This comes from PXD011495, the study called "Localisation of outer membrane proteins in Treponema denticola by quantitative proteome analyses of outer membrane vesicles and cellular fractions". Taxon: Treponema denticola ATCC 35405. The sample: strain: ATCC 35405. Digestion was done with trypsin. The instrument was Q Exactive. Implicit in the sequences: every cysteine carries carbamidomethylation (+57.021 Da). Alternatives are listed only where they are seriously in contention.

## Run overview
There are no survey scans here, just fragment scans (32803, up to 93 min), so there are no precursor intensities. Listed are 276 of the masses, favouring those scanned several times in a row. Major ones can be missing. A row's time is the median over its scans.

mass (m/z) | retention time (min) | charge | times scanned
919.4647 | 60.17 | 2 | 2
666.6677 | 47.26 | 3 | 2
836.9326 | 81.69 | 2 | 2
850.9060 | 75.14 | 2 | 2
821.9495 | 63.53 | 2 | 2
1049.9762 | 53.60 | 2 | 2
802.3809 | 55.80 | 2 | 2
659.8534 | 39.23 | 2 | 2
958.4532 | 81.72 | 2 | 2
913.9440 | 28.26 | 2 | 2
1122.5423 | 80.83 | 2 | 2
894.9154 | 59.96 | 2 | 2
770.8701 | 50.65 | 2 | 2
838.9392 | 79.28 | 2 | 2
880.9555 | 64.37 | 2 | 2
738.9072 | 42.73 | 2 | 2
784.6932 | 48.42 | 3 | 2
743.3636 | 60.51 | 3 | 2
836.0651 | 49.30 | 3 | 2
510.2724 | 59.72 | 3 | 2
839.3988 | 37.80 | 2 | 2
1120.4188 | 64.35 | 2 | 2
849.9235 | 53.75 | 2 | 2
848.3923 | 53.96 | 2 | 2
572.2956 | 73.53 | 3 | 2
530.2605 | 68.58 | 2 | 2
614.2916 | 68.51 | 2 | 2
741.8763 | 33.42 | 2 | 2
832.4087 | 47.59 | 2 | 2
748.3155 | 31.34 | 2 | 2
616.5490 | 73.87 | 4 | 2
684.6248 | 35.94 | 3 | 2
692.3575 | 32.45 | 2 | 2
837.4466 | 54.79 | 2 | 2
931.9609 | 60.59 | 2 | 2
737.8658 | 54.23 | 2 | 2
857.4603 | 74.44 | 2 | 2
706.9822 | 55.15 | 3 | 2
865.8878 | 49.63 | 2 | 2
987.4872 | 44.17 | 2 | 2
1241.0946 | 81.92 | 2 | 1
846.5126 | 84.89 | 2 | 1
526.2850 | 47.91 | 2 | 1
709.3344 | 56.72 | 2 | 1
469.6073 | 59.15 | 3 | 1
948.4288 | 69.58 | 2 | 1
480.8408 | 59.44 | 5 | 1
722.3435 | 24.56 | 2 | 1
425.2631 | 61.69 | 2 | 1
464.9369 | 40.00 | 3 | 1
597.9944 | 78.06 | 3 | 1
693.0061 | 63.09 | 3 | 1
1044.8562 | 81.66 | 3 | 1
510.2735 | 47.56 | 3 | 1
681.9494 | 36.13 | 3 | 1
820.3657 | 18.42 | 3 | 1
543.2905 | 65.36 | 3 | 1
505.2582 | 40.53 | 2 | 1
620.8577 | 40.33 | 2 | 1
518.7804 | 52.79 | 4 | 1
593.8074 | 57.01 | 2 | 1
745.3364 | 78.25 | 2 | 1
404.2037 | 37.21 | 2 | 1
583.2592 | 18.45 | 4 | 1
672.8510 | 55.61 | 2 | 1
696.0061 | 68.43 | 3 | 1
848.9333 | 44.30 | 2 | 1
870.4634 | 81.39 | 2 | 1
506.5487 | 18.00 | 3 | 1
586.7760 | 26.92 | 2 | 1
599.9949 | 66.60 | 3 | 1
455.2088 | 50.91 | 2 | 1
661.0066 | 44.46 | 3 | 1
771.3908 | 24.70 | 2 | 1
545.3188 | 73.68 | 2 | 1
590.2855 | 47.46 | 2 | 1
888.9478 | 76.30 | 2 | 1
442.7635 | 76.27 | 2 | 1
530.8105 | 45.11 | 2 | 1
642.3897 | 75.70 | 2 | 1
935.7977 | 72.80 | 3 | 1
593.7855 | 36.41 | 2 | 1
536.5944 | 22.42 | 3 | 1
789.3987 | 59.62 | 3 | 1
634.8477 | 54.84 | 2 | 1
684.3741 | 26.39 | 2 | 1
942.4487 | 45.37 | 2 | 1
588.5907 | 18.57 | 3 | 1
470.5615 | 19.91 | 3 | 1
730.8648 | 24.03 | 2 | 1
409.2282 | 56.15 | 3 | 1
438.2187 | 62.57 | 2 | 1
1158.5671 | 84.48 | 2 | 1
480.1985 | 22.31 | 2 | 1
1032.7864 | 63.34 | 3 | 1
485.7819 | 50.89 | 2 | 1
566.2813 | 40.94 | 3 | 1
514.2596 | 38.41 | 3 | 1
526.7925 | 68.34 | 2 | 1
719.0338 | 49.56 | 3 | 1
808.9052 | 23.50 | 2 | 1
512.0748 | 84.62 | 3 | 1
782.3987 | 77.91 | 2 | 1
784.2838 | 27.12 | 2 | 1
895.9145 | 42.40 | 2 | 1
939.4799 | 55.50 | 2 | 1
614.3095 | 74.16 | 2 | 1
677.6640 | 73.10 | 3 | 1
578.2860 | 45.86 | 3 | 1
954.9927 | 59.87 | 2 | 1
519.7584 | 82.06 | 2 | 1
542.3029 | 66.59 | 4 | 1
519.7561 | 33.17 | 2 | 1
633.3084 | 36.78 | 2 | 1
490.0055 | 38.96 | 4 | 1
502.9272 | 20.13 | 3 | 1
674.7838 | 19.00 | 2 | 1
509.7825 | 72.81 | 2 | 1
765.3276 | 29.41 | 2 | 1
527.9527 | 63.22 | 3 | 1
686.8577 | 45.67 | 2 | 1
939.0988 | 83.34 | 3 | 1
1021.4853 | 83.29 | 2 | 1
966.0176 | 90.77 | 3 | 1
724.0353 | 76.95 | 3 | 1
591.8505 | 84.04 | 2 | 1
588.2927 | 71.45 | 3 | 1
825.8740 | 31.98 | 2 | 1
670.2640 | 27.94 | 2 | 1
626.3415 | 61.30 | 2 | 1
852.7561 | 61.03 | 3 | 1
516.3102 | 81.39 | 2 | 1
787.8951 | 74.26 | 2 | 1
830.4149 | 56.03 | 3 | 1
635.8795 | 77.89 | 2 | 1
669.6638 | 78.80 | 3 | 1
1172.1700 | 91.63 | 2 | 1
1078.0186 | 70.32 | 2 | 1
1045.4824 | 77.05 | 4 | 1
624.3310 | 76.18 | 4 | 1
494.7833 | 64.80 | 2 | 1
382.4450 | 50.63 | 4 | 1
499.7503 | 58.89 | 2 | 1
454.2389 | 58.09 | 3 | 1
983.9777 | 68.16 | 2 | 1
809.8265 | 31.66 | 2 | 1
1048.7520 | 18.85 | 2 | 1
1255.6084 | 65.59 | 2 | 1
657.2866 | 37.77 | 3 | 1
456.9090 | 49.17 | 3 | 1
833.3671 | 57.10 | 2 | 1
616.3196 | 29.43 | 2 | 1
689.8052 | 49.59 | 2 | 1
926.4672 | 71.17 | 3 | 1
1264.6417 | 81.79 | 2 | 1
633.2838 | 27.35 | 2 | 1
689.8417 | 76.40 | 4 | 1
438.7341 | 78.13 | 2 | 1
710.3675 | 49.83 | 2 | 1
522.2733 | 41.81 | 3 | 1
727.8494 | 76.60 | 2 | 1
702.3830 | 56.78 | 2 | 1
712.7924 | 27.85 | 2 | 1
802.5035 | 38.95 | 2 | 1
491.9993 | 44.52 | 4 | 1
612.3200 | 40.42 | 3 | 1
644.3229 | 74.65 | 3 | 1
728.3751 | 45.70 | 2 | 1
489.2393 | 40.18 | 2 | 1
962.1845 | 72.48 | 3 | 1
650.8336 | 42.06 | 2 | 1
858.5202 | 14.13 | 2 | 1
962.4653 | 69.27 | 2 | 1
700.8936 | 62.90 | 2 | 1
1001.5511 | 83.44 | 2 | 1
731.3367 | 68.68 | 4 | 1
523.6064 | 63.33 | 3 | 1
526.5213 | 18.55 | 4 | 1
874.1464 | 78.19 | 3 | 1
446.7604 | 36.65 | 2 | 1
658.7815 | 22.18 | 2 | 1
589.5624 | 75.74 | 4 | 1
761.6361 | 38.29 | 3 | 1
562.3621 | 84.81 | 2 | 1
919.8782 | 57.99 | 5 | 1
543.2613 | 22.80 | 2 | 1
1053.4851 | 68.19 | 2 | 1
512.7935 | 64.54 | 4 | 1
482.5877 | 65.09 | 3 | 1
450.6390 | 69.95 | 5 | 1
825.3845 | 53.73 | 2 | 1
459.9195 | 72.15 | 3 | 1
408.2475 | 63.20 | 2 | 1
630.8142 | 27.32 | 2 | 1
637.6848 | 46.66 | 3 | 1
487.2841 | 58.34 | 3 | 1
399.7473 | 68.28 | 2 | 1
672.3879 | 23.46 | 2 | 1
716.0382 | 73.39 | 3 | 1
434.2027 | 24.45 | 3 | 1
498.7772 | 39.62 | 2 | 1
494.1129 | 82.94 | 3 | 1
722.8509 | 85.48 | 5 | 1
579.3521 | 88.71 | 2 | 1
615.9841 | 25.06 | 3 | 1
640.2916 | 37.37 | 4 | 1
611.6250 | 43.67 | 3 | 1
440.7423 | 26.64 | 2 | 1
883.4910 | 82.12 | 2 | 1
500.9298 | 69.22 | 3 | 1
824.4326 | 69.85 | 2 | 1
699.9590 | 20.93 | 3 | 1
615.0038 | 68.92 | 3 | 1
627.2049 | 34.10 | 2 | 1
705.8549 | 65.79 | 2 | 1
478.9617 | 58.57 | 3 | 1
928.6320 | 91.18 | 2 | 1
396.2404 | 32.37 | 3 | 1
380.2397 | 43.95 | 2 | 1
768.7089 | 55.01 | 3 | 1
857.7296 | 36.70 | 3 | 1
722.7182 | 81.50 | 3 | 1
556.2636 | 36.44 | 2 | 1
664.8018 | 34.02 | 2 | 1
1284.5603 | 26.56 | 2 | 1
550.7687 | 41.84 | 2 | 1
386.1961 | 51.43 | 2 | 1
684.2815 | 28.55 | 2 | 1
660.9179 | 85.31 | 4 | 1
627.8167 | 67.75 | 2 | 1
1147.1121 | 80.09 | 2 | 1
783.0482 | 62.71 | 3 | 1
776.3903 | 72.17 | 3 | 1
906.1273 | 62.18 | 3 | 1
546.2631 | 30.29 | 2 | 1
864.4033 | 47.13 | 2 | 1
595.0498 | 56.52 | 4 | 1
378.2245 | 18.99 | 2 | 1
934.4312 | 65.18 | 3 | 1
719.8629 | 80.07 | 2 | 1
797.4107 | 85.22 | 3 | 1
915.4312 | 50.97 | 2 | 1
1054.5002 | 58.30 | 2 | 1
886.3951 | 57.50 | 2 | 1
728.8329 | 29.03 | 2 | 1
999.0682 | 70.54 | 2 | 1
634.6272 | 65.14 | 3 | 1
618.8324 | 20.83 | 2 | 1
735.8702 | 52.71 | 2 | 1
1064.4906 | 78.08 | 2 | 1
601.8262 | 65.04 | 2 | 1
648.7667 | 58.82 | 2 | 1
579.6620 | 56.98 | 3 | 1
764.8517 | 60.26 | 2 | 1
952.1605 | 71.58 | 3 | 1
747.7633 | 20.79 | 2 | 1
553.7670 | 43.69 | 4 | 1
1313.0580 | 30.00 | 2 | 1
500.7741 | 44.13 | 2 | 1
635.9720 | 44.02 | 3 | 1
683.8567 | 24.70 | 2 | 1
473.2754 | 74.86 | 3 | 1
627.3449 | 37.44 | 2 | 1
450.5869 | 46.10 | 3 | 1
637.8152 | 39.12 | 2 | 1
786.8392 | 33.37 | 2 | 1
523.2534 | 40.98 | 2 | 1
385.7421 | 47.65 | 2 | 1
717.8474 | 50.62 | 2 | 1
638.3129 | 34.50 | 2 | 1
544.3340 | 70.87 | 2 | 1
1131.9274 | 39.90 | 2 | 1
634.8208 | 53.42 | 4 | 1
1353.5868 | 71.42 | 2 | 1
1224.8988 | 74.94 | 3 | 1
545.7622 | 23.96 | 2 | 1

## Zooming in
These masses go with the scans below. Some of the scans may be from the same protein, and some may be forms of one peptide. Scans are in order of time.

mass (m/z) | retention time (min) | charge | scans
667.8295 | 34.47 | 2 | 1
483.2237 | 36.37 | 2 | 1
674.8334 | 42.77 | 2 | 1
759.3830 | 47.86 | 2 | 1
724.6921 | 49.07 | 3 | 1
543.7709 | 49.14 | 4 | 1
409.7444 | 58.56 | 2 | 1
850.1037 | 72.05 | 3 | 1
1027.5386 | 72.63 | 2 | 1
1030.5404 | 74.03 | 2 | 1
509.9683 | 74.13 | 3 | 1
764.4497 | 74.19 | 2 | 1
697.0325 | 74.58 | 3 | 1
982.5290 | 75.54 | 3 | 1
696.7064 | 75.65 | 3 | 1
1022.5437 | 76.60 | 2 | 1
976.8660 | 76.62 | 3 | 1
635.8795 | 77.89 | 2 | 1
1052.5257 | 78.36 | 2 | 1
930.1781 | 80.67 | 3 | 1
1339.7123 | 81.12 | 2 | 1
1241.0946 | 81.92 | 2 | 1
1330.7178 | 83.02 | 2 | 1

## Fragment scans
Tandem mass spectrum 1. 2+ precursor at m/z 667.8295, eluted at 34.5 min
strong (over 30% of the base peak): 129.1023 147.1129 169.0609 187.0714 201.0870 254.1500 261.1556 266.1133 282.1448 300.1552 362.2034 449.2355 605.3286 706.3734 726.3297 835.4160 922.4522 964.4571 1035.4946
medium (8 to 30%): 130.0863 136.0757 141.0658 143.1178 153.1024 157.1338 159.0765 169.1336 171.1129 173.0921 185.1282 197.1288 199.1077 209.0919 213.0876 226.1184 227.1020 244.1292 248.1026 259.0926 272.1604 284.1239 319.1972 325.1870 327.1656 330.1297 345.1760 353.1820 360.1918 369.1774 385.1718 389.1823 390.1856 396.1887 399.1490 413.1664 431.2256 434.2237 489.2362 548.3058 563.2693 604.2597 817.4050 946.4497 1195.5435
Proposed sequence: EGLAEETGVSTNK
Probability: 90%
Fragment assignments: y1 147.1129, y2 261.1556, y3 362.2034, y4 449.2355, y5 548.3058, y6 605.3286, y7 706.3734, y8 835.4160, y9 964.4571, y10 1035.4946, b2 187.0714, b3 300.1552, y1-H2O 129.1023, y1-NH3 130.0863, y2-NH3 244.1292, y3-NH3 345.1760, y4-H2O 431.2256, y8-H2O 817.4050, y9-H2O 946.4497, b2-H2O 169.0609, b3-H2O 282.1448, b4-H2O 353.1820, a2 159.0765, a3 272.1604, int(GL-CO) 143.1178, int(LA-CO) 157.1338, int(GL) 171.1129, int(AE-CO) 173.0921, int(LA) 185.1282, int(AE) 201.0870, int(EE) 259.0926, int(AEE) 330.1297

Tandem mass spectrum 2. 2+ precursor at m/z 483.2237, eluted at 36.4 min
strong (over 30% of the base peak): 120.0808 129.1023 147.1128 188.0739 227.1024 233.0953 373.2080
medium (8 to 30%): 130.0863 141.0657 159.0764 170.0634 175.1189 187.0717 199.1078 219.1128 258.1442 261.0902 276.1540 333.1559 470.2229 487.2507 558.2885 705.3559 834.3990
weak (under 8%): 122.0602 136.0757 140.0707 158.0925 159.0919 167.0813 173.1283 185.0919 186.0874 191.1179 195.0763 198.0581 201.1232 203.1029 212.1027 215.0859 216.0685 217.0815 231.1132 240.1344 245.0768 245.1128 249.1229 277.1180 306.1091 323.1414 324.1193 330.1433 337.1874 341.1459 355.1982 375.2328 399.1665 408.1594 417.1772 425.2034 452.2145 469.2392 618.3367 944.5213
Proposed sequence: MEFANPEK
Probability: 99%
Fragment assignments: y1 147.1128, y2 276.1540, y3 373.2080, y4 487.2507, y5 558.2885, y6 705.3559, y7 834.3990, b2 261.0902, b3 408.1594, y1-H2O 129.1023, y1-NH3 130.0863, y2-H2O 258.1442, y3-H2O 355.1982, y4-H2O 469.2392, y4-NH3 470.2229, a2 233.0953, int(AN-CO) 158.0925, int(AN) 186.0874, int(FA-CO) 191.1179, int(PE-CO) 199.1078, int(NP) 212.1027, int(FA) 219.1128, int(PE) 227.1024, int(EF-CO) 249.1229, int(EF) 277.1180, int(FAN) 333.1559, int(NPE) 341.1459, immonium F 120.0808

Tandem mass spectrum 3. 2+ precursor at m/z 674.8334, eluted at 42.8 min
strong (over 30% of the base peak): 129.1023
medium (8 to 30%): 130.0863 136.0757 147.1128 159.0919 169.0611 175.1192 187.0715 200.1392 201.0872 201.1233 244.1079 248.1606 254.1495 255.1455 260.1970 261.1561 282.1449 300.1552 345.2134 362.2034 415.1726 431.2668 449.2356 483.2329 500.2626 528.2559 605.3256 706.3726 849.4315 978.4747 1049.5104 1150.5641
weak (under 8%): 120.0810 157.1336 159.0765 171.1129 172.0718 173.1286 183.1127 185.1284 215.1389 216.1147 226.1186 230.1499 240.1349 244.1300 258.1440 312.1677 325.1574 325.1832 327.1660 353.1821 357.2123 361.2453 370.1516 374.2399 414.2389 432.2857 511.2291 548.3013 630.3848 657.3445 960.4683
Compared with scan 1, the neutral mass is about 14.01 Da heavier. Shared peaks include scan 1's b3, y1, y2, y3, y4, y5, y6 and y7. Moved by the same mass: that scan's y8 to 849.4315, y9 to 978.4747, y10 to 1049.5104.
Proposed sequence: EGLAEE[Methyl]TGVSTNK
Probability: 85%
Fragment assignments: y1 147.1128, y2 261.1561, y3 362.2034, y4 449.2356, y5 548.3013, y6 605.3256, y7 706.3726, y8 849.4315, y9 978.4747, y10 1049.5104, b2 187.0715, b3 300.1552, y1-H2O 129.1023, y1-NH3 130.0863, y2-NH3 244.1300, y9-H2O 960.4683, b2-H2O 169.0611, b3-H2O 282.1449, b4-H2O 353.1821, a2 159.0765, int(TGV-H2O) 240.1349, int(TGV) 258.1440

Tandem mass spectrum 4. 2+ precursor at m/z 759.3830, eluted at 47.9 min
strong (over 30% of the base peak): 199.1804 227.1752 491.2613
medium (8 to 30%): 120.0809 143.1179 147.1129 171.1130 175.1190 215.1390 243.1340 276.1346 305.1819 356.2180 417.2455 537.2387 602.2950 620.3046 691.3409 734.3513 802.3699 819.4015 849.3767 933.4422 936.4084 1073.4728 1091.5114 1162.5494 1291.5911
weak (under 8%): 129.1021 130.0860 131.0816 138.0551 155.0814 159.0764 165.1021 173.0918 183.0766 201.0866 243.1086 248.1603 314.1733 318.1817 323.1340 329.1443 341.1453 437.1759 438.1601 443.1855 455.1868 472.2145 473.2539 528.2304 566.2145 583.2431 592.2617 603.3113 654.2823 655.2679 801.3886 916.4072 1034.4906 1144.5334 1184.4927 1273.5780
Proposed sequence: ILEAGTNQAEWGTK
Probability: 99%
Fragment assignments: y1 147.1129, y2 248.1603, y3 305.1819, y4 491.2613, y5 620.3046, y6 691.3409, y7 819.4015, y8 933.4422, y9 1034.4906, y10 1091.5114, y11 1162.5494, y12 1291.5911, b2 227.1752, b3 356.2180, y1-H2O 129.1021, y1-NH3 130.0860, y4-H2O 473.2539, y5-H2O 602.2950, y7-H2O 801.3886, y7-NH3 802.3699, y8-NH3 916.4072, y11-H2O 1144.5334, y12-H2O 1273.5780, a2 199.1804, int(GT-CO) 131.0816, int(GT) 159.0764, int(EA-CO) 173.0918, int(EA-H2O) 183.0766, int(EA) 201.0866, int(LE-CO) 215.1390, int(NQ) 243.1086, int(LE) 243.1340, int(LEA) 314.1733, int(QAE) 329.1443, int(NQAE) 443.1855
Apparently also in the isolation window: AVFQHSDMADLER, 2+, precursor 759.85. Ions: b2 171.1130, y1 175.1190, b3 318.1817, y3 417.2455, y5 603.3113, y6 734.3513, y7 849.3767, y8 936.4084, y9 1073.4728

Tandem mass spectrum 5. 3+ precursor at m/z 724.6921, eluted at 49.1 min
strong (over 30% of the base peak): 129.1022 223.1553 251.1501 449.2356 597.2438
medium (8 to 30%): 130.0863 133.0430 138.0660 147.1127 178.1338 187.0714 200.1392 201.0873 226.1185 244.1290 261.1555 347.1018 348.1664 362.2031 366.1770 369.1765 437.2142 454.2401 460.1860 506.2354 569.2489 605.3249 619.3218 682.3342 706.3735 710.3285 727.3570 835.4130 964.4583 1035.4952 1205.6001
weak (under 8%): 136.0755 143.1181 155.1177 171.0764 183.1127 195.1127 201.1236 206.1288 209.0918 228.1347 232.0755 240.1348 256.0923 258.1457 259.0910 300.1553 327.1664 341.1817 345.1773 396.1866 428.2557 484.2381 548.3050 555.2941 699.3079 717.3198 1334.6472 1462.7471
Relative to scan 1, the neutral mass is about 837.41 Da heavier. Recurring here: that scan's y3, y4, y5, y6, y7, y8, y9 and y10.
Proposed sequence: HIDACIKEGLAEETGVSTNK
Probability: 99%
Fragment assignments: y1 147.1127, y2 261.1555, y3 362.2031, y4 449.2356, y5 548.3050, y6 605.3249, y7 706.3735, y8 835.4130, y9 964.4583, y10 1035.4952, y12 1205.6001, y13 1334.6472, y14 1462.7471, b2 251.1501, b3 366.1770, b4 437.2142, b5 597.2438, b6 710.3285, b8²⁺ 484.2381, y1-H2O 129.1022, y1-NH3 130.0863, y2-NH3 244.1290, y3-NH3 345.1773, b3-H2O 348.1664, a2 223.1553, a5 569.2489, a6 682.3342, int(DA) 187.0714, int(AE) 201.0873, int(AC) 232.0755, int(KE-H2O) 240.1348, int(KE) 258.1457, int(EE) 259.0910, int(IDA) 300.1553, int(DAC) 347.1018, int(IDAC) 460.1860, immonium C(cam) 133.0430

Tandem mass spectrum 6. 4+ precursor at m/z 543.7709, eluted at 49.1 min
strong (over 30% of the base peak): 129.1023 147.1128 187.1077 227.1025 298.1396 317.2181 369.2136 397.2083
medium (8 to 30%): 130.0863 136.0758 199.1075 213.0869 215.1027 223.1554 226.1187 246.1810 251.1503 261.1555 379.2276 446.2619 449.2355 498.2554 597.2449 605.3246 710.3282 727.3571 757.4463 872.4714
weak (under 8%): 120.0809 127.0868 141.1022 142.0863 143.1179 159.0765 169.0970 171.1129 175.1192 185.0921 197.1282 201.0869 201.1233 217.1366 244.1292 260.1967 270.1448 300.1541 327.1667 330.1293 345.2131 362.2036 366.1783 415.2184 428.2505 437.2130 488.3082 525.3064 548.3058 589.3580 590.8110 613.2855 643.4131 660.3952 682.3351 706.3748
Same neutral mass as scan 5, at another charge and at about the same time. Shared peaks include scan 5's b6, y1, y2, y3, y4, y5, y6 and y7.
Proposed sequence: HIDACIKEGLAEETGVSTNK
Probability: 99%
Fragment assignments: y1 147.1128, y2 261.1555, y3 362.2036, y4 449.2355, y5 548.3058, y6 605.3246, y7 706.3748, b2 251.1503, b3 366.1783, b4 437.2130, b5 597.2449, b6 710.3282, y1-H2O 129.1023, y1-NH3 130.0863, y2-NH3 244.1292, a2 223.1554, a6 682.3351, int(IDA) 300.1541, int(AEE) 330.1293, int(IKEG) 428.2505

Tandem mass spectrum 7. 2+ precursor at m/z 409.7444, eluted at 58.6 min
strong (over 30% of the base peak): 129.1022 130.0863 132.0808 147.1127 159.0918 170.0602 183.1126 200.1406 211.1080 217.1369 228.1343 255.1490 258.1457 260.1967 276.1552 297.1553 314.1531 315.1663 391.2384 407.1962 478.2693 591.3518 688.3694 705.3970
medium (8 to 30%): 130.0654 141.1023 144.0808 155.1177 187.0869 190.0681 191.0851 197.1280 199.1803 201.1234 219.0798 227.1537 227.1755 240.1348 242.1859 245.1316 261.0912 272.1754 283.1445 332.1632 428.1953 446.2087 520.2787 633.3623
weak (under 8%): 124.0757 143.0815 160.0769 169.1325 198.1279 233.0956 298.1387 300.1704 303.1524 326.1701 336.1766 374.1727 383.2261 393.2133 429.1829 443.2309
Proposed sequence: INLSMLK
Probability: 99%
Fragment assignments: y1 147.1127, y2 260.1967, y3 391.2384, y4 478.2693, y5 591.3518, y6 705.3970, b2 228.1343, y1-H2O 129.1022, y1-NH3 130.0863, y2-H2O 242.1859, y6-NH3 688.3694, b2-NH3 211.1080, a2 200.1406, int(NLS-H2O) 297.1553, int(LSM-H2O) 314.1531, int(NLS) 315.1663, int(LSM) 332.1632, int(NLSM) 446.2087

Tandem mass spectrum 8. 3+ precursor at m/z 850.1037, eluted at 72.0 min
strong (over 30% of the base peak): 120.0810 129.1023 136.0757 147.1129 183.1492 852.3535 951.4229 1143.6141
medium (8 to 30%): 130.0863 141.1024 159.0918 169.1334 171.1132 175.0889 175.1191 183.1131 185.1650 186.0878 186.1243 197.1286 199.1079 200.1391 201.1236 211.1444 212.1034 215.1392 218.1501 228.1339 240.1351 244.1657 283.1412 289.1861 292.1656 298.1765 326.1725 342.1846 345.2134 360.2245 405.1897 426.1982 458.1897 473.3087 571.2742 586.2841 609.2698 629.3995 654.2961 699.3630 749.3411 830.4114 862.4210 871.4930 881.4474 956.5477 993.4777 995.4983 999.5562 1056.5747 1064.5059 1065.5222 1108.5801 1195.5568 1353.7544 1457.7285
Proposed sequence: AMYKN[Deamidated]GADVIMPISGGANQGVLAAAK
Probability: 95%
Fragment assignments: y1 147.1129, y2 218.1501, y3 289.1861, y4 360.2245, y5 473.3087, y7 629.3995, y9 871.4930, y11 999.5562, y12 1056.5747, y13 1143.6141, y15 1353.7544, b5 609.2698, b8 852.3535, b9 951.4229, b10 1064.5059, b11 1195.5568, y1-H2O 129.1023, y1-NH3 130.0863, y2-H2O 200.1391, y2-NH3 201.1236, a2 175.0889, int(PI-CO) 183.1492, int(AN) 186.0878, int(PI) 211.1444, int(YK) 292.1656, int(PIS) 298.1765, int(IMP) 342.1846, immonium Y 136.0757

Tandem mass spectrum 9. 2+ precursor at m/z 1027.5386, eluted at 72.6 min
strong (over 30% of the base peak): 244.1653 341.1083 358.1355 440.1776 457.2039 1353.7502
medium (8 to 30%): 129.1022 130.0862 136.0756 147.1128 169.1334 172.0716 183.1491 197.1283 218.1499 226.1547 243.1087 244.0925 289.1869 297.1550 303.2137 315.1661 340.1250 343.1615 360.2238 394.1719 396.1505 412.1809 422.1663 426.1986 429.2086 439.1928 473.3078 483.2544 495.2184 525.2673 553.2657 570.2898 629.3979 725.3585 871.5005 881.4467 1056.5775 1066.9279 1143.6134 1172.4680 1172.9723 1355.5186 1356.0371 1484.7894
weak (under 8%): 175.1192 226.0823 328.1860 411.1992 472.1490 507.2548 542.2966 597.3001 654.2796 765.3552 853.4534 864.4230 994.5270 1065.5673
Compared with scan 8, this peptide measures about 494.23 Da lighter. Recurring here: scan 8's y3, y4, y5, y7, y9, y12, y13 and y15. Shifted by that mass: scan 8's b8 to 358.1355 (b4 here), b9 to 457.2039 (b5 here), b10 to 570.2898 (b6 here).
Proposed sequence: NGADVIMPISGGANQGVLAAAK
Probability: 99%
Fragment assignments: y1 147.1128, y2 218.1499, y3 289.1869, y4 360.2238, y5 473.3078, y7 629.3979, y9 871.5005, y12 1056.5775, y13 1143.6134, y15 1353.7502, y16 1484.7894, b2 172.0716, b3 243.1087, b4 358.1355, b5 457.2039, b6 570.2898, y1-H2O 129.1022, y1-NH3 130.0862, b3-NH3 226.0823, b4-H2O 340.1250, b4-NH3 341.1083, b5-H2O 439.1928, b5-NH3 440.1776, b6-NH3 553.2657, a5 429.2086, a6 542.2966, int(GAD) 244.0925, int(ISGG) 315.1661, int(DVI) 328.1860, int(GADV) 343.1615, int(PISGGA) 483.2544

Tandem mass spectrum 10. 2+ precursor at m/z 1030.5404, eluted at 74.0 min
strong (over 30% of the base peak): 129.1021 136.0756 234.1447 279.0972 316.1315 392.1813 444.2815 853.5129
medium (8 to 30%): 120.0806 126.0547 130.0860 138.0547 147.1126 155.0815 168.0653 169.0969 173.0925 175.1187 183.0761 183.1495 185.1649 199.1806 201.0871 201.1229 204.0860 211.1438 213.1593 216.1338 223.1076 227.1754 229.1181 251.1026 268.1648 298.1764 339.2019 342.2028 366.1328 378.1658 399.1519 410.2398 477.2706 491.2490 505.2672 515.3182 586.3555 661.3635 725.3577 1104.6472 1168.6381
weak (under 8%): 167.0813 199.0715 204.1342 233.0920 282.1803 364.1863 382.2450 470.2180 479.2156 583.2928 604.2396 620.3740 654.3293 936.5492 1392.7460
Proposed sequence: YDLIVSSNPAM[Oxidation]PGIAAPISK
Probability: 99%
Fragment assignments: y1 147.1126, y2 234.1447, y4 444.2815, y5 515.3182, y6 586.3555, y9 853.5129, y12 1168.6381, b2 279.0972, b3 392.1813, b4 505.2672, y1-H2O 129.1021, y1-NH3 130.0860, y2-H2O 216.1338, y10-CH4SO 936.5492, y12-CH4SO 1104.6472, y15-CH4SO 1392.7460, a2 251.1026, a3 364.1863, a4 477.2706, int(PG) 155.0815, int(PA) 169.0969, int(PI-CO) 183.1495, int(IV-CO) 185.1649, int(LI-CO) 199.1806, int(IS) 201.1229, int(PI) 211.1438, int(IV) 213.1593, int(LI) 227.1754, int(DL) 229.1181, int(PGI) 268.1648, int(API) 282.1803, int(PIS) 298.1764, int(PAM[Oxidation]) 316.1315, int(PGIA) 339.2019, int(DLI) 342.2028, int(PGIAA) 410.2398, int(PAM[Oxidation]PGI) 583.2928, immonium Y 136.0756

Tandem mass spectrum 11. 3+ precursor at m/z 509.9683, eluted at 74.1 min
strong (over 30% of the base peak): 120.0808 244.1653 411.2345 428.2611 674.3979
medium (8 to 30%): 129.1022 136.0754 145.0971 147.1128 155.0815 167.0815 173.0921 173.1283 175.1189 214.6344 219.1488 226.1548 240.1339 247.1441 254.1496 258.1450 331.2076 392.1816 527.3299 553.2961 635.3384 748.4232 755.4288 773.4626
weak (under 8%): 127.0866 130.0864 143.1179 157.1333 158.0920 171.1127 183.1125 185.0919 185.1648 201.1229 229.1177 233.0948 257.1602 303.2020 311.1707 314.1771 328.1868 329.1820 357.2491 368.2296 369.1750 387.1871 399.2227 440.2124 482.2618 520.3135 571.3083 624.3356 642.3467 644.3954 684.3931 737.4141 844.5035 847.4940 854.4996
Proposed sequence: EKEIAIAVFVPGVR
Probability: 99%
Fragment assignments: y1 175.1189, y3 331.2076, y4 428.2611, y4²⁺ 214.6344, y5 527.3299, y6 674.3979, y7 773.4626, y8 844.5035, b2 258.1450, b3 387.1871, b5 571.3083, b6 684.3931, b7 755.4288, b8 854.4996, y1-NH3 158.0920, y2-NH3 257.1602, y4-NH3 411.2345, b2-H2O 240.1339, b3-H2O 369.1750, b3-H2O²⁺ 185.0919, b4-H2O 482.2618, b5-H2O 553.2961, b7-H2O 737.4141, int(PG-CO) 127.0866, int(AV-CO) 143.1179, int(PG) 155.0815, int(AV) 171.1127, int(VF-CO) 219.1488, int(VF) 247.1441, int(VPG) 254.1496, immonium F 120.0808

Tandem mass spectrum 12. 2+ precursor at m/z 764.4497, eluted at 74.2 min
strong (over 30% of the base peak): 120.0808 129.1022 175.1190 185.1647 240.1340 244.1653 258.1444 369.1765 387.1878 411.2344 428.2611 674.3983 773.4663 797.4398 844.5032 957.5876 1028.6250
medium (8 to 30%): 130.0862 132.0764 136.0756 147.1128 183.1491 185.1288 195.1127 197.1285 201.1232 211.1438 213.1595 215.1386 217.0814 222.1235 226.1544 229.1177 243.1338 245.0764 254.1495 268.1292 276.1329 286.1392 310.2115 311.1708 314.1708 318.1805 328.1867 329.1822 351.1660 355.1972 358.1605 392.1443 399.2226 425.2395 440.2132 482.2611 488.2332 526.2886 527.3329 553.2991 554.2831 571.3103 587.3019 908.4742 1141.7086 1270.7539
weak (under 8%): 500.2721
Same neutral mass as scan 11, at another charge and at about the same time. Recurring here: scan 11's b3, b5, y1, y4, y5, y6, y7 and y8.
Proposed sequence: EKEIAIAVFVPGVR
Probability: 99%
Fragment assignments: y1 175.1190, y4 428.2611, y5 527.3329, y6 674.3983, y7 773.4663, y8 844.5032, y9 957.5876, y10 1028.6250, y11 1141.7086, y12 1270.7539, b2 258.1444, b3 387.1878, b4 500.2721, b5 571.3103, y4-NH3 411.2344, b2-H2O 240.1340, b3-H2O 369.1765, b4-H2O 482.2611, b5-H2O 553.2991, b5-NH3 554.2831, int(IA) 185.1288, int(VP) 197.1285, int(EI-CO) 215.1386, int(EI) 243.1338, int(VPG) 254.1495, int(EIA) 314.1708, int(AVF) 318.1805, immonium F 120.0808

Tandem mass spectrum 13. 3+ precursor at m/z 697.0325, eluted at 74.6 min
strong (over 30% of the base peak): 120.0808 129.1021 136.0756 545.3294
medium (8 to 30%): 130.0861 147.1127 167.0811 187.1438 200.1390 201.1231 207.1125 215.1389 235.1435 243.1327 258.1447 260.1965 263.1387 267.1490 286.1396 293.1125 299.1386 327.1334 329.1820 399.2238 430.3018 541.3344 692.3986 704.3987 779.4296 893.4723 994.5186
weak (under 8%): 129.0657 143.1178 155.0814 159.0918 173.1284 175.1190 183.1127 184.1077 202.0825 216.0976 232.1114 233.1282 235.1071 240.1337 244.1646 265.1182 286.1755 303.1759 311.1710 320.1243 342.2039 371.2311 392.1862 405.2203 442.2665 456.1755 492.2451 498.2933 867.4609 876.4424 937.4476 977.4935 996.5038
Proposed sequence: AKEIVYYEVTNSFN[Deamidated]GILK
Probability: 99%
Fragment assignments: y1 147.1127, y2 260.1965, y3²⁺ 187.1438, y4 430.3018, y5 545.3294, y6 692.3986, y7 779.4296, y8 893.4723, y9 994.5186, b2 200.1390, b3 329.1820, b4 442.2665, b5 541.3344, b6 704.3987, b7 867.4609, b8 996.5038, y1-H2O 129.1021, y1-NH3 130.0861, y8-NH3 876.4424, y9-NH3 977.4935, b2-NH3 183.1127, b3-H2O 311.1710, int(VT-CO) 173.1284, int(VT) 201.1231, int(NS) 202.0825, int(SF-CO) 207.1125, int(EI-CO) 215.1389, int(TN) 216.0976, int(SF) 235.1071, int(VY-CO) 235.1435, int(KE-H2O) 240.1337, int(EI) 243.1327, int(KE) 258.1447, int(VY) 263.1387, int(YE-CO) 265.1182, int(N[Deamidated]GI) 286.1396, int(YE) 293.1125, int(YY-CO) 299.1386, int(FN[Deamidated]G) 320.1243, int(YY) 327.1334, int(EIV) 342.2039, int(KEI) 371.2311, int(N[Deamidated]GIL) 399.2238, int(YYE) 456.1755, immonium F 120.0808, immonium Y 136.0756

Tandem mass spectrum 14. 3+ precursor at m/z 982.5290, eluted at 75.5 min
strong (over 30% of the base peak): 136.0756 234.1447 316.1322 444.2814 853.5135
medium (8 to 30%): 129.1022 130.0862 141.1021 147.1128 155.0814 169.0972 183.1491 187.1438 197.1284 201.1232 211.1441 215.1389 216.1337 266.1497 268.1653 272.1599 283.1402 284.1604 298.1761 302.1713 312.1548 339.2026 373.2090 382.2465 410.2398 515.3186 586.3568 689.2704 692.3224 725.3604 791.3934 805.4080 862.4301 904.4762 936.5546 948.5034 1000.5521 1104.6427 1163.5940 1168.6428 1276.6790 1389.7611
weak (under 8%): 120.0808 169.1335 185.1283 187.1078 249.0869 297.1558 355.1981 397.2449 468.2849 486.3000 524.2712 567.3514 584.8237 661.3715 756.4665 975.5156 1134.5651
Proposed sequence: LTSLAVDGKYDLIVSSNPAM[Oxidation]PGIAAPISK isolated at M+1
Probability: 98%
Fragment assignments: y1 147.1128, y2 234.1447, y4 444.2814, y5 515.3186, y6 586.3568, y8 756.4665, y9 853.5135, y10 1000.5521, y12 1168.6428, y12²⁺ 584.8237, b2 215.1389, b3 302.1713, b11 1163.5940, b12 1276.6790, b13 1389.7611, y1-H2O 129.1022, y1-NH3 130.0862, y2-H2O 216.1337, y10-CH4SO 936.5546, y12-CH4SO 1104.6427, b2-H2O 197.1284, b3-H2O 284.1604, b4-H2O 397.2449, b5-H2O 468.2849, b6-H2O 567.3514, a2 187.1438, int(PA-CO) 141.1021, int(PG) 155.0814, int(PA) 169.0972, int(PI-CO) 183.1491, int(LA) 185.1283, int(VS) 187.1078, int(SL) 201.1232, int(PI) 211.1441, int(PGI) 268.1653, int(SLA) 272.1599, int(NPA) 283.1402, int(PIS) 298.1761, int(PAM[Oxidation]) 316.1322, int(PGIA) 339.2026, int(TSLA) 373.2090, int(PGIAA) 410.2398, immonium Y 136.0756

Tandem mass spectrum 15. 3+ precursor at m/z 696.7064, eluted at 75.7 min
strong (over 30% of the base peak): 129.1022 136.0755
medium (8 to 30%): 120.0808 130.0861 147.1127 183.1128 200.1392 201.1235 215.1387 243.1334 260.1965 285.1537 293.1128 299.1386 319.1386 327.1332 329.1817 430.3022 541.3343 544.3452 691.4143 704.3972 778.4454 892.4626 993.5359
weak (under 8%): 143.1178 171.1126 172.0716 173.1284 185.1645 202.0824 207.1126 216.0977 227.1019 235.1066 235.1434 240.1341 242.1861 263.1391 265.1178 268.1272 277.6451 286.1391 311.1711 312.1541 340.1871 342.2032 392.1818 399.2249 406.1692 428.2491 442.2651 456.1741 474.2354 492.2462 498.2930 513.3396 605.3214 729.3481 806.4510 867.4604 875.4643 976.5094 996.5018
Relative to scan 13, the neutral mass is about 0.98 Da lighter. Recurring here: scan 13's b4, b5, b6, b7, b8, y1, y2 and y4. Shifted by that mass: scan 13's y5 to 544.3452, y6 to 691.4143, y7 to 778.4454, y9 to 993.5359.
Proposed sequence: AKEIVYYEVTNSFNGILK
Probability: 99%
Fragment assignments: y1 147.1127, y2 260.1965, y4 430.3022, y5 544.3452, y6 691.4143, y7 778.4454, y9 993.5359, b2 200.1392, b3 329.1817, b4 442.2651, b5 541.3343, b6 704.3972, b7 867.4604, b8 996.5018, y1-H2O 129.1022, y1-NH3 130.0861, y2-H2O 242.1861, y8-NH3 875.4643, y9-NH3 976.5094, b2-NH3 183.1128, b3-H2O 311.1711, b3-NH3 312.1541, a5 513.3396, int(GI-CO) 143.1178, int(GI) 171.1126, int(NG) 172.0716, int(VT-CO) 173.1284, int(VT) 201.1235, int(NS) 202.0824, int(SF-CO) 207.1126, int(EI-CO) 215.1387, int(TN) 216.0977, int(SF) 235.1066, int(VY-CO) 235.1434, int(EI) 243.1334, int(VY) 263.1391, int(YE-CO) 265.1178, int(NGI) 285.1537, int(YE) 293.1128, int(YY-CO) 299.1386, int(FNG) 319.1386, int(YY) 327.1332, int(EIV) 342.2032, int(YEV) 392.1818, int(SFNG) 406.1692, int(YYE) 456.1741, immonium F 120.0808, immonium Y 136.0755

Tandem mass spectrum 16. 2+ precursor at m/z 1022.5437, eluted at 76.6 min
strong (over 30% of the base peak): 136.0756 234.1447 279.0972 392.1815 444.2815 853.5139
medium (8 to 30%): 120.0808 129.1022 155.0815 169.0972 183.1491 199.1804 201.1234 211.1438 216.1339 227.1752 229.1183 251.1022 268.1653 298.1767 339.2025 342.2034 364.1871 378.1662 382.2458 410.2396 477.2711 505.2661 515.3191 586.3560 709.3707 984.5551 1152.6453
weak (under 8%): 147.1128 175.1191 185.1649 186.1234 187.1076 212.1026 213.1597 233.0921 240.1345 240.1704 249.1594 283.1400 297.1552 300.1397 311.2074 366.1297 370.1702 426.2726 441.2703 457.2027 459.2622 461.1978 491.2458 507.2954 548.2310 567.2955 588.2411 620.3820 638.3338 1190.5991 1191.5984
Compared with scan 10, the neutral mass is about 15.99 Da lighter. Shared peaks include scan 10's b3, b4, y1, y2, y4, y5, y6 and y9. Moved by the same mass: that scan's y12 to 1152.6453.
Proposed sequence: YDLIVSSNPAMPGIAAPISK
Probability: 99%
Fragment assignments: y1 147.1128, y2 234.1447, y4 444.2815, y5 515.3191, y6 586.3560, y9 853.5139, y10 984.5551, y12 1152.6453, b2 279.0972, b3 392.1815, b4 505.2661, y1-H2O 129.1022, y2-H2O 216.1339, y4-H2O 426.2726, a2 251.1022, a3 364.1871, a4 477.2711, int(PG) 155.0815, int(PA) 169.0972, int(PI-CO) 183.1491, int(IV-CO) 185.1649, int(VS) 187.1076, int(LI-CO) 199.1804, int(IS) 201.1234, int(PI) 211.1438, int(NP) 212.1026, int(IV) 213.1597, int(LI) 227.1752, int(DL) 229.1183, int(AAP) 240.1345, int(PGI) 268.1653, int(NPA) 283.1400, int(PIS) 298.1767, int(PAM) 300.1397, int(PGIA) 339.2025, int(DLI) 342.2034, int(SNPA) 370.1702, int(PGIAA) 410.2396, int(DLIV) 441.2703, int(PGIAAP) 507.2954, int(PAMPGI) 567.2955, immonium Y 136.0756

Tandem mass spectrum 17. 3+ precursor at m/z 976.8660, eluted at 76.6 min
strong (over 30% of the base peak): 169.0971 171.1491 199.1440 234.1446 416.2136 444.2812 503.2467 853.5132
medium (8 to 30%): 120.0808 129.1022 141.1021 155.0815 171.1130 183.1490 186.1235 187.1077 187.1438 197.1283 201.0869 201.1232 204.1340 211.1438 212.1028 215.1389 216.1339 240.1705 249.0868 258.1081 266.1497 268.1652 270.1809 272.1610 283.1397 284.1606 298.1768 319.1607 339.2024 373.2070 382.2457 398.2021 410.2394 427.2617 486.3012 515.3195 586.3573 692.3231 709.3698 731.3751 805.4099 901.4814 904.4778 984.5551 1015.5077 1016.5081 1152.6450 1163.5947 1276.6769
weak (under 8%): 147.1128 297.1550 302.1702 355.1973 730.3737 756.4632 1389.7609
Compared with scan 16, the neutral mass is about 884.50 Da heavier. Shared peaks include scan 16's y1, y2, y4, y5, y6, y9, y10 and y12. Moved by the same mass: that scan's b2 to 1163.5947 (b11 here), b3 to 1276.6769 (b12 here), b4 to 1389.7609 (b13 here).
Proposed sequence: LTSLAVDGKYDLIVSSNPAMPGIAAPISK
Probability: 95%
Fragment assignments: y1 147.1128, y2 234.1446, y4 444.2812, y5 515.3195, y6 586.3573, y8 756.4632, y9 853.5132, y9²⁺ 427.2617, y10 984.5551, y12 1152.6450, b2 215.1389, b3 302.1702, b11 1163.5947, b12 1276.6769, b13 1389.7609, y1-H2O 129.1022, y2-H2O 216.1339, b2-H2O 197.1283, b3-H2O 284.1606, a2 187.1438, int(PGI) 268.1652, int(SLA) 272.1610, int(NPA) 283.1397, int(PIS) 298.1768, int(PGIA) 339.2024, int(TSLA) 373.2070, int(PGIAA) 410.2394

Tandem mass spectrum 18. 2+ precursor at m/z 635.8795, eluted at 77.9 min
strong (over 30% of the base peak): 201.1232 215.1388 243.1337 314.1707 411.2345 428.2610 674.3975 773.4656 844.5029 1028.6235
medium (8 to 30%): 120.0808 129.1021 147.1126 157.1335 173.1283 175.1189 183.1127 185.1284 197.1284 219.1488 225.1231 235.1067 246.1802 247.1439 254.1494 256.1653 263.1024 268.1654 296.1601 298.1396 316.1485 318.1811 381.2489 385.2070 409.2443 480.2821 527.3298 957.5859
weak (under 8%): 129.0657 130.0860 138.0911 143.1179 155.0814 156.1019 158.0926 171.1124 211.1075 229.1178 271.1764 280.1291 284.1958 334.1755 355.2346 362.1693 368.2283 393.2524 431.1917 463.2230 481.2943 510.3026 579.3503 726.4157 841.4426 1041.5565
Compared with scan 11, this peptide measures about 257.14 Da lighter. Recurring here: scan 11's y1, y4, y5, y6, y7 and y8. Moved by the same mass: that scan's b5 to 314.1707 (b3 here).
Proposed sequence: EIAIAVFVPGVR
Probability: 99%
Fragment assignments: y1 175.1189, y4 428.2610, y5 527.3298, y6 674.3975, y7 773.4656, y8 844.5029, y9 957.5859, y10 1028.6235, b2 243.1337, b3 314.1707, y1-NH3 158.0926, y4-NH3 411.2345, y5-NH3 510.3026, b2-H2O 225.1231, b3-H2O 296.1601, b4-H2O 409.2443, b5-H2O 480.2821, b6-H2O 579.3503, b7-H2O 726.4157, a2 215.1388, int(AV-CO) 143.1179, int(PG) 155.0814, int(IA-CO) 157.1335, int(AV) 171.1124, int(IA) 185.1284, int(VP) 197.1284, int(VF-CO) 219.1488, int(VF) 247.1439, int(VPG) 254.1494, int(AIA) 256.1653, int(IAV) 284.1958, int(AVF) 318.1811, int(AIAV) 355.2346, immonium F 120.0808

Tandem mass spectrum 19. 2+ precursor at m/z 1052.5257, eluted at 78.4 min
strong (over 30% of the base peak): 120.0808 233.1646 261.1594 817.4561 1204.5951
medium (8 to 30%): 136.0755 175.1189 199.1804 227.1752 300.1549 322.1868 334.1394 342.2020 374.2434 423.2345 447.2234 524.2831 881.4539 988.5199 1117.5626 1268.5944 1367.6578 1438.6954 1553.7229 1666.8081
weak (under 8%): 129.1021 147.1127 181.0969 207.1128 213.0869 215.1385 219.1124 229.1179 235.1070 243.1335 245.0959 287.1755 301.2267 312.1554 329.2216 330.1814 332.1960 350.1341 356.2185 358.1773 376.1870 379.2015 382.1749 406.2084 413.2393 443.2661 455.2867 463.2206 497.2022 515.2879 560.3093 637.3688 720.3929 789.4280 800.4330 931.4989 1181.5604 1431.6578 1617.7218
Proposed sequence: FLLLDAYSEGNPM[Oxidation]ITTFR
Probability: 99%
Fragment assignments: y1 175.1189, y2 322.1868, y3 423.2345, y4 524.2831, y5 637.3688, y7 881.4539, y10 1181.5604, y11 1268.5944, y12 1431.6578, y14 1617.7218, b2 261.1594, b3 374.2434, y3-NH3 406.2084, y7-CH4SO 817.4561, y8-CH4SO 931.4989, y9-CH4SO 988.5199, y10-CH4SO 1117.5626, y11-CH4SO 1204.5951, y12-CH4SO 1367.6578, y13-CH4SO 1438.6954, y14-CH4SO 1553.7229, y15-CH4SO 1666.8081, a2 233.1646, int(LL-CO) 199.1804, int(AY-CO) 207.1128, int(IT) 215.1385, int(LL) 227.1752, int(LD) 229.1179, int(AY) 235.1070, int(PM[Oxidation]) 245.0959, int(LDA) 300.1549, int(LLD) 342.2020, int(DAY) 350.1341, int(PM[Oxidation]I) 358.1773, int(LLDA) 413.2393, int(LLLD) 455.2867, int(LDAY) 463.2206, immonium F 120.0808, immonium Y 136.0755

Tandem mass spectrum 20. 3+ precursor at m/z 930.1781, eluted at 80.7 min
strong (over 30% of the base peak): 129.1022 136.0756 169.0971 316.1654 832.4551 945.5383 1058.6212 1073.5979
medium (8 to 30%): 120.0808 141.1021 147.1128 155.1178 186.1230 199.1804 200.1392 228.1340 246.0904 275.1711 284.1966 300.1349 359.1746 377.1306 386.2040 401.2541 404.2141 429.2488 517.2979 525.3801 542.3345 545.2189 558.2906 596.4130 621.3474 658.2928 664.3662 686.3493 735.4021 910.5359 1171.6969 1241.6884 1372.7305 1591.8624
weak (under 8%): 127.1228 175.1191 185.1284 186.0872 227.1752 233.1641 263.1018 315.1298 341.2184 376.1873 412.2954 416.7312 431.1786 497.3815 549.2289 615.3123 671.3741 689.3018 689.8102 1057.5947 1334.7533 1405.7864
Proposed sequence: KIGLIAGQEYPAMMNIILPAFIEGAK
Probability: 99%
Fragment assignments: y1 147.1128, y3 275.1711, y4 404.2141, y5 517.2979, y6 664.3662, y7 735.4021, y8 832.4551, y8²⁺ 416.7312, y9 945.5383, y10 1058.6212, b4 412.2954, b5 525.3801, b6 596.4130, b9 910.5359, b10 1073.5979, b12 1241.6884, b12²⁺ 621.3474, b13 1372.7305, y1-H2O 129.1022, y2-H2O 200.1392, y4-H2O 386.2040, b3-H2O²⁺ 141.1021, a5 497.3815, int(PA) 169.0971, int(IA) 185.1284, int(GQ) 186.0872, int(LI-CO) 199.1804, int(LI) 227.1752, int(NI) 228.1340, int(MN) 246.0904, int(IGL) 284.1966, int(PAM) 300.1349, int(GQE) 315.1298, int(PAF) 316.1654, int(NII) 341.2184, int(MNI) 359.1746, int(MMN) 377.1306, int(LPAF) 429.2488, int(PAMM) 431.1786, int(PAMMN) 545.2189, int(PAFIE) 558.2906, int(PAFIEG) 615.3123, immonium F 120.0808, immonium Y 136.0756

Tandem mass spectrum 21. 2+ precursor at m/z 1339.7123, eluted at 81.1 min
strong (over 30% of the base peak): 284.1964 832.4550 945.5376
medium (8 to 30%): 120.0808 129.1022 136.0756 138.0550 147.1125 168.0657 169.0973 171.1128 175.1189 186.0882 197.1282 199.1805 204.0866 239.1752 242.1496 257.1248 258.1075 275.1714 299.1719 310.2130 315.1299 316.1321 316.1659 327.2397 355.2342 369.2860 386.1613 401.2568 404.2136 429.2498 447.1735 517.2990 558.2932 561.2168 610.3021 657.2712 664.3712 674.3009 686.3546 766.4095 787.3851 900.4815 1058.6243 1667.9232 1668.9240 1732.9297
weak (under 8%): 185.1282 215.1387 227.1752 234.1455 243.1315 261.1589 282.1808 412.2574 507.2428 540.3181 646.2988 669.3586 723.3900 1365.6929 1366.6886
Proposed sequence: IGLIAGQEYPAMM[Oxidation]NIILPAFIEGAK isolated at M+2
Probability: 45%
Lower-ranked matches: IGLIAGQEYPAM[Oxidation]MNIILPAFIEGAK isolated at M+2, 40%
Localization is not certain.
Fragment assignments under the best match: y1 147.1125, y3 275.1714, y4 404.2136, y5 517.2990, y6 664.3712, y8 832.4550, y9 945.5376, y10 1058.6243, b2 171.1128, b3 284.1964, y1-H2O 129.1022, y16-CH4SO 1667.9232, int(IAG) 242.1496, int(AGQ) 257.1248, int(EGA) 258.1075, int(LPA) 282.1808, int(GQE) 315.1299, int(PAF) 316.1659, int(GLIA) 355.2342, int(LPAF) 429.2498, int(PAMM[Oxidation]) 447.1735, int(PAFIE) 558.2932, int(PAMM[Oxidation]N) 561.2168, int(PAMM[Oxidation]NI) 674.3009, immonium F 120.0808, immonium Y 136.0756, y16-CH4SO iso1 1668.9240

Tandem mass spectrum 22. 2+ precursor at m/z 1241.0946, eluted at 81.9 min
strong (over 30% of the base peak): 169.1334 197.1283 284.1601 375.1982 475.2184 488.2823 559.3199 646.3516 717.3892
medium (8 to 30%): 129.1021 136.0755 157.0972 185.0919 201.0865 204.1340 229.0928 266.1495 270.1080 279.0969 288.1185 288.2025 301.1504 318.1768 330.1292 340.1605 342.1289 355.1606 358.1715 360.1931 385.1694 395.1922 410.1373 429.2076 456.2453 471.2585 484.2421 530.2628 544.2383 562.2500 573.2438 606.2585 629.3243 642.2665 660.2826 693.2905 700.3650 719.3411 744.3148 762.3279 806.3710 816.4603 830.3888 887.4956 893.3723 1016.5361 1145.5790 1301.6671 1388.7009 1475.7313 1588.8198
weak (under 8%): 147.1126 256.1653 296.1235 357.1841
Proposed sequence: AESPVYDMLSSGVEEAVASAIGNGK
Probability: 99%
Fragment assignments: y1 147.1126, y2 204.1340, y3 318.1768, y4 375.1982, y5 488.2823, y6 559.3199, y7 646.3516, y8 717.3892, y9 816.4603, y10 887.4956, y11 1016.5361, y12 1145.5790, y14 1301.6671, y15 1388.7009, y16 1475.7313, y17 1588.8198, b2 201.0865, b3 288.1185, b4 385.1694, b5 484.2421, b7 762.3279, b8 893.3723, y1-H2O 129.1021, y3-NH3 301.1504, y4-NH3 358.1715, y5-NH3 471.2585, y7-NH3 629.3243, y8-NH3 700.3650, b3-H2O 270.1080, b7-H2O 744.3148, a5 456.2453, int(GV) 157.0972, int(PV-CO) 169.1334, int(SP) 185.0919, int(PV) 197.1283, int(GNG) 229.0928, int(SPV-H2O) 266.1495, int(YD) 279.0969, int(SPV) 284.1601, int(EEA) 330.1292, int(PVY) 360.1931, int(YDM) 410.1373, int(PVYD) 475.2184, int(PVYDM) 606.2585, int(PVYDML) 719.3411, immonium Y 136.0755

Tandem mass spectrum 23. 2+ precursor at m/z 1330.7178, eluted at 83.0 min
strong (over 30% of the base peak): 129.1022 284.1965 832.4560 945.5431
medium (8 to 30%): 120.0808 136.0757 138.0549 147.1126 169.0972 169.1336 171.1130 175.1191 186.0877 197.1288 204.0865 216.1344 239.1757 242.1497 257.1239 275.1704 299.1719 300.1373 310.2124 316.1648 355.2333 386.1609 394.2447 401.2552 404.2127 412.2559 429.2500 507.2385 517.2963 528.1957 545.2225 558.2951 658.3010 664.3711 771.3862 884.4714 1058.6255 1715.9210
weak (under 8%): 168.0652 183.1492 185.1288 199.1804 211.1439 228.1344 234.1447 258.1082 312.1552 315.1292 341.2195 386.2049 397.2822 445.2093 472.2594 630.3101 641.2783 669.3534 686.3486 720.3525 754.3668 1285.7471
Compared with scan 20, this peptide measures about 128.09 Da lighter. Recurring here: scan 20's y1, y3, y4, y5, y6, y8, y9 and y10. Moved by the same mass: scan 20's b4 to 284.1965 (b3 here), b5 to 397.2822 (b4 here).
Proposed sequence: IGLIAGQEYPAMMNIILPAFIEGAK
Probability: 99%
Fragment assignments: y1 147.1126, y3 275.1704, y4 404.2127, y5 517.2963, y6 664.3711, y8 832.4560, y9 945.5431, y10 1058.6255, y12 1285.7471, y16 1715.9210, b2 171.1130, b3 284.1965, b4 397.2822, y1-H2O 129.1022, y4-H2O 386.2049, int(IAG) 242.1497, int(AGQ) 257.1239, int(EGA) 258.1082, int(PAM) 300.1373, int(GQE) 315.1292, int(PAF) 316.1648, int(NII) 341.2195, int(GLIA) 355.2333, int(LPAF) 429.2500, int(MNII) 472.2594, int(PAMMN) 545.2225, int(PAFIE) 558.2951, int(PAMMNI) 658.3010, immonium F 120.0808, immonium Y 136.0757

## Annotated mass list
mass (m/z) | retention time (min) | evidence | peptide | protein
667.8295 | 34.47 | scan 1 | EGLAEETGVSTNK | Nudix hydrolase domain-containing protein (Q73LA9)
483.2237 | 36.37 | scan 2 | MEFANPEK | Lipoprotein, putative (Q73P48)
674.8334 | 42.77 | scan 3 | EGLAEE[Methyl]TGVSTNK | Nudix hydrolase domain-containing protein (Q73LA9)
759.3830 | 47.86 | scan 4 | ILEAGTNQAEWGTK | Lipoprotein, putative (Q73P48)
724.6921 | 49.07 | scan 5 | HIDACIKEGLAEETGVSTNK | Nudix hydrolase domain-containing protein (Q73LA9)
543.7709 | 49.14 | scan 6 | HIDACIKEGLAEETGVSTNK | Nudix hydrolase domain-containing protein (Q73LA9)
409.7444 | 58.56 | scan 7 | INLSMLK | Nudix hydrolase domain-containing protein (Q73LA9)
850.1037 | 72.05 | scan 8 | AMYKN[Deamidated]GADVIMPISGGANQGVLAAAK | Lipoprotein, putative (Q73P48)
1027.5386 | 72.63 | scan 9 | NGADVIMPISGGANQGVLAAAK | Lipoprotein, putative (Q73P48)
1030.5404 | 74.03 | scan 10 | YDLIVSSNPAM[Oxidation]PGIAAPISK | Lipoprotein, putative (Q73P48)
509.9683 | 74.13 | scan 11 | EKEIAIAVFVPGVR | Lipoprotein, putative (Q73P48)
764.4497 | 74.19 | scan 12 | EKEIAIAVFVPGVR | Lipoprotein, putative (Q73P48)
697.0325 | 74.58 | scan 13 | AKEIVYYEVTNSFN[Deamidated]GILK | Nudix hydrolase domain-containing protein (Q73LA9)
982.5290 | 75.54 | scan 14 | LTSLAVDGKYDLIVSSNPAM[Oxidation]PGIAAPISK isolated at M+1 | Lipoprotein, putative (Q73P48)
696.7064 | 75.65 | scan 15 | AKEIVYYEVTNSFNGILK | Nudix hydrolase domain-containing protein (Q73LA9)
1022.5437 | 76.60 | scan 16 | YDLIVSSNPAMPGIAAPISK | Lipoprotein, putative (Q73P48)
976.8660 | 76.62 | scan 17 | LTSLAVDGKYDLIVSSNPAMPGIAAPISK | Lipoprotein, putative (Q73P48)
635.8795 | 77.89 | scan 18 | EIAIAVFVPGVR | Lipoprotein, putative (Q73P48)
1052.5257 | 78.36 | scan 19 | FLLLDAYSEGNPM[Oxidation]ITTFR | Lipoprotein, putative (Q73P48)
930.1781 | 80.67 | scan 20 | KIGLIAGQEYPAMMNIILPAFIEGAK | Lipoprotein, putative (Q73P48)
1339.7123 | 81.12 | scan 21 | IGLIAGQEYPAMM[Oxidation]NIILPAFIEGAK isolated at M+2 (site uncertain) | Lipoprotein, putative (Q73P48)
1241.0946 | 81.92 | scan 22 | AESPVYDMLSSGVEEAVASAIGNGK | Lipoprotein, putative (Q73P48)
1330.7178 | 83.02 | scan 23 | IGLIAGQEYPAMMNIILPAFIEGAK | Lipoprotein, putative (Q73P48)

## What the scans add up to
- Scans 1, 3, 5, 6, 7, 13 and 15: 4 peptides of Nudix hydrolase domain-containing protein (TDE_1956, Q73LA9). These scans cover residues 2-19 and 32-58 of its 62 residues.
- Scans 2, 4, 8, 9, 10, 11, 12, 14, 16, 17, 18, 19, 20, 21, 22 and 23: 12 peptides of Lipoprotein, putative (TDE_0951, Q73P48). These scans cover residues 32-70, 76-118, 125-142, 164-197 and 225-250 of its 348 residues.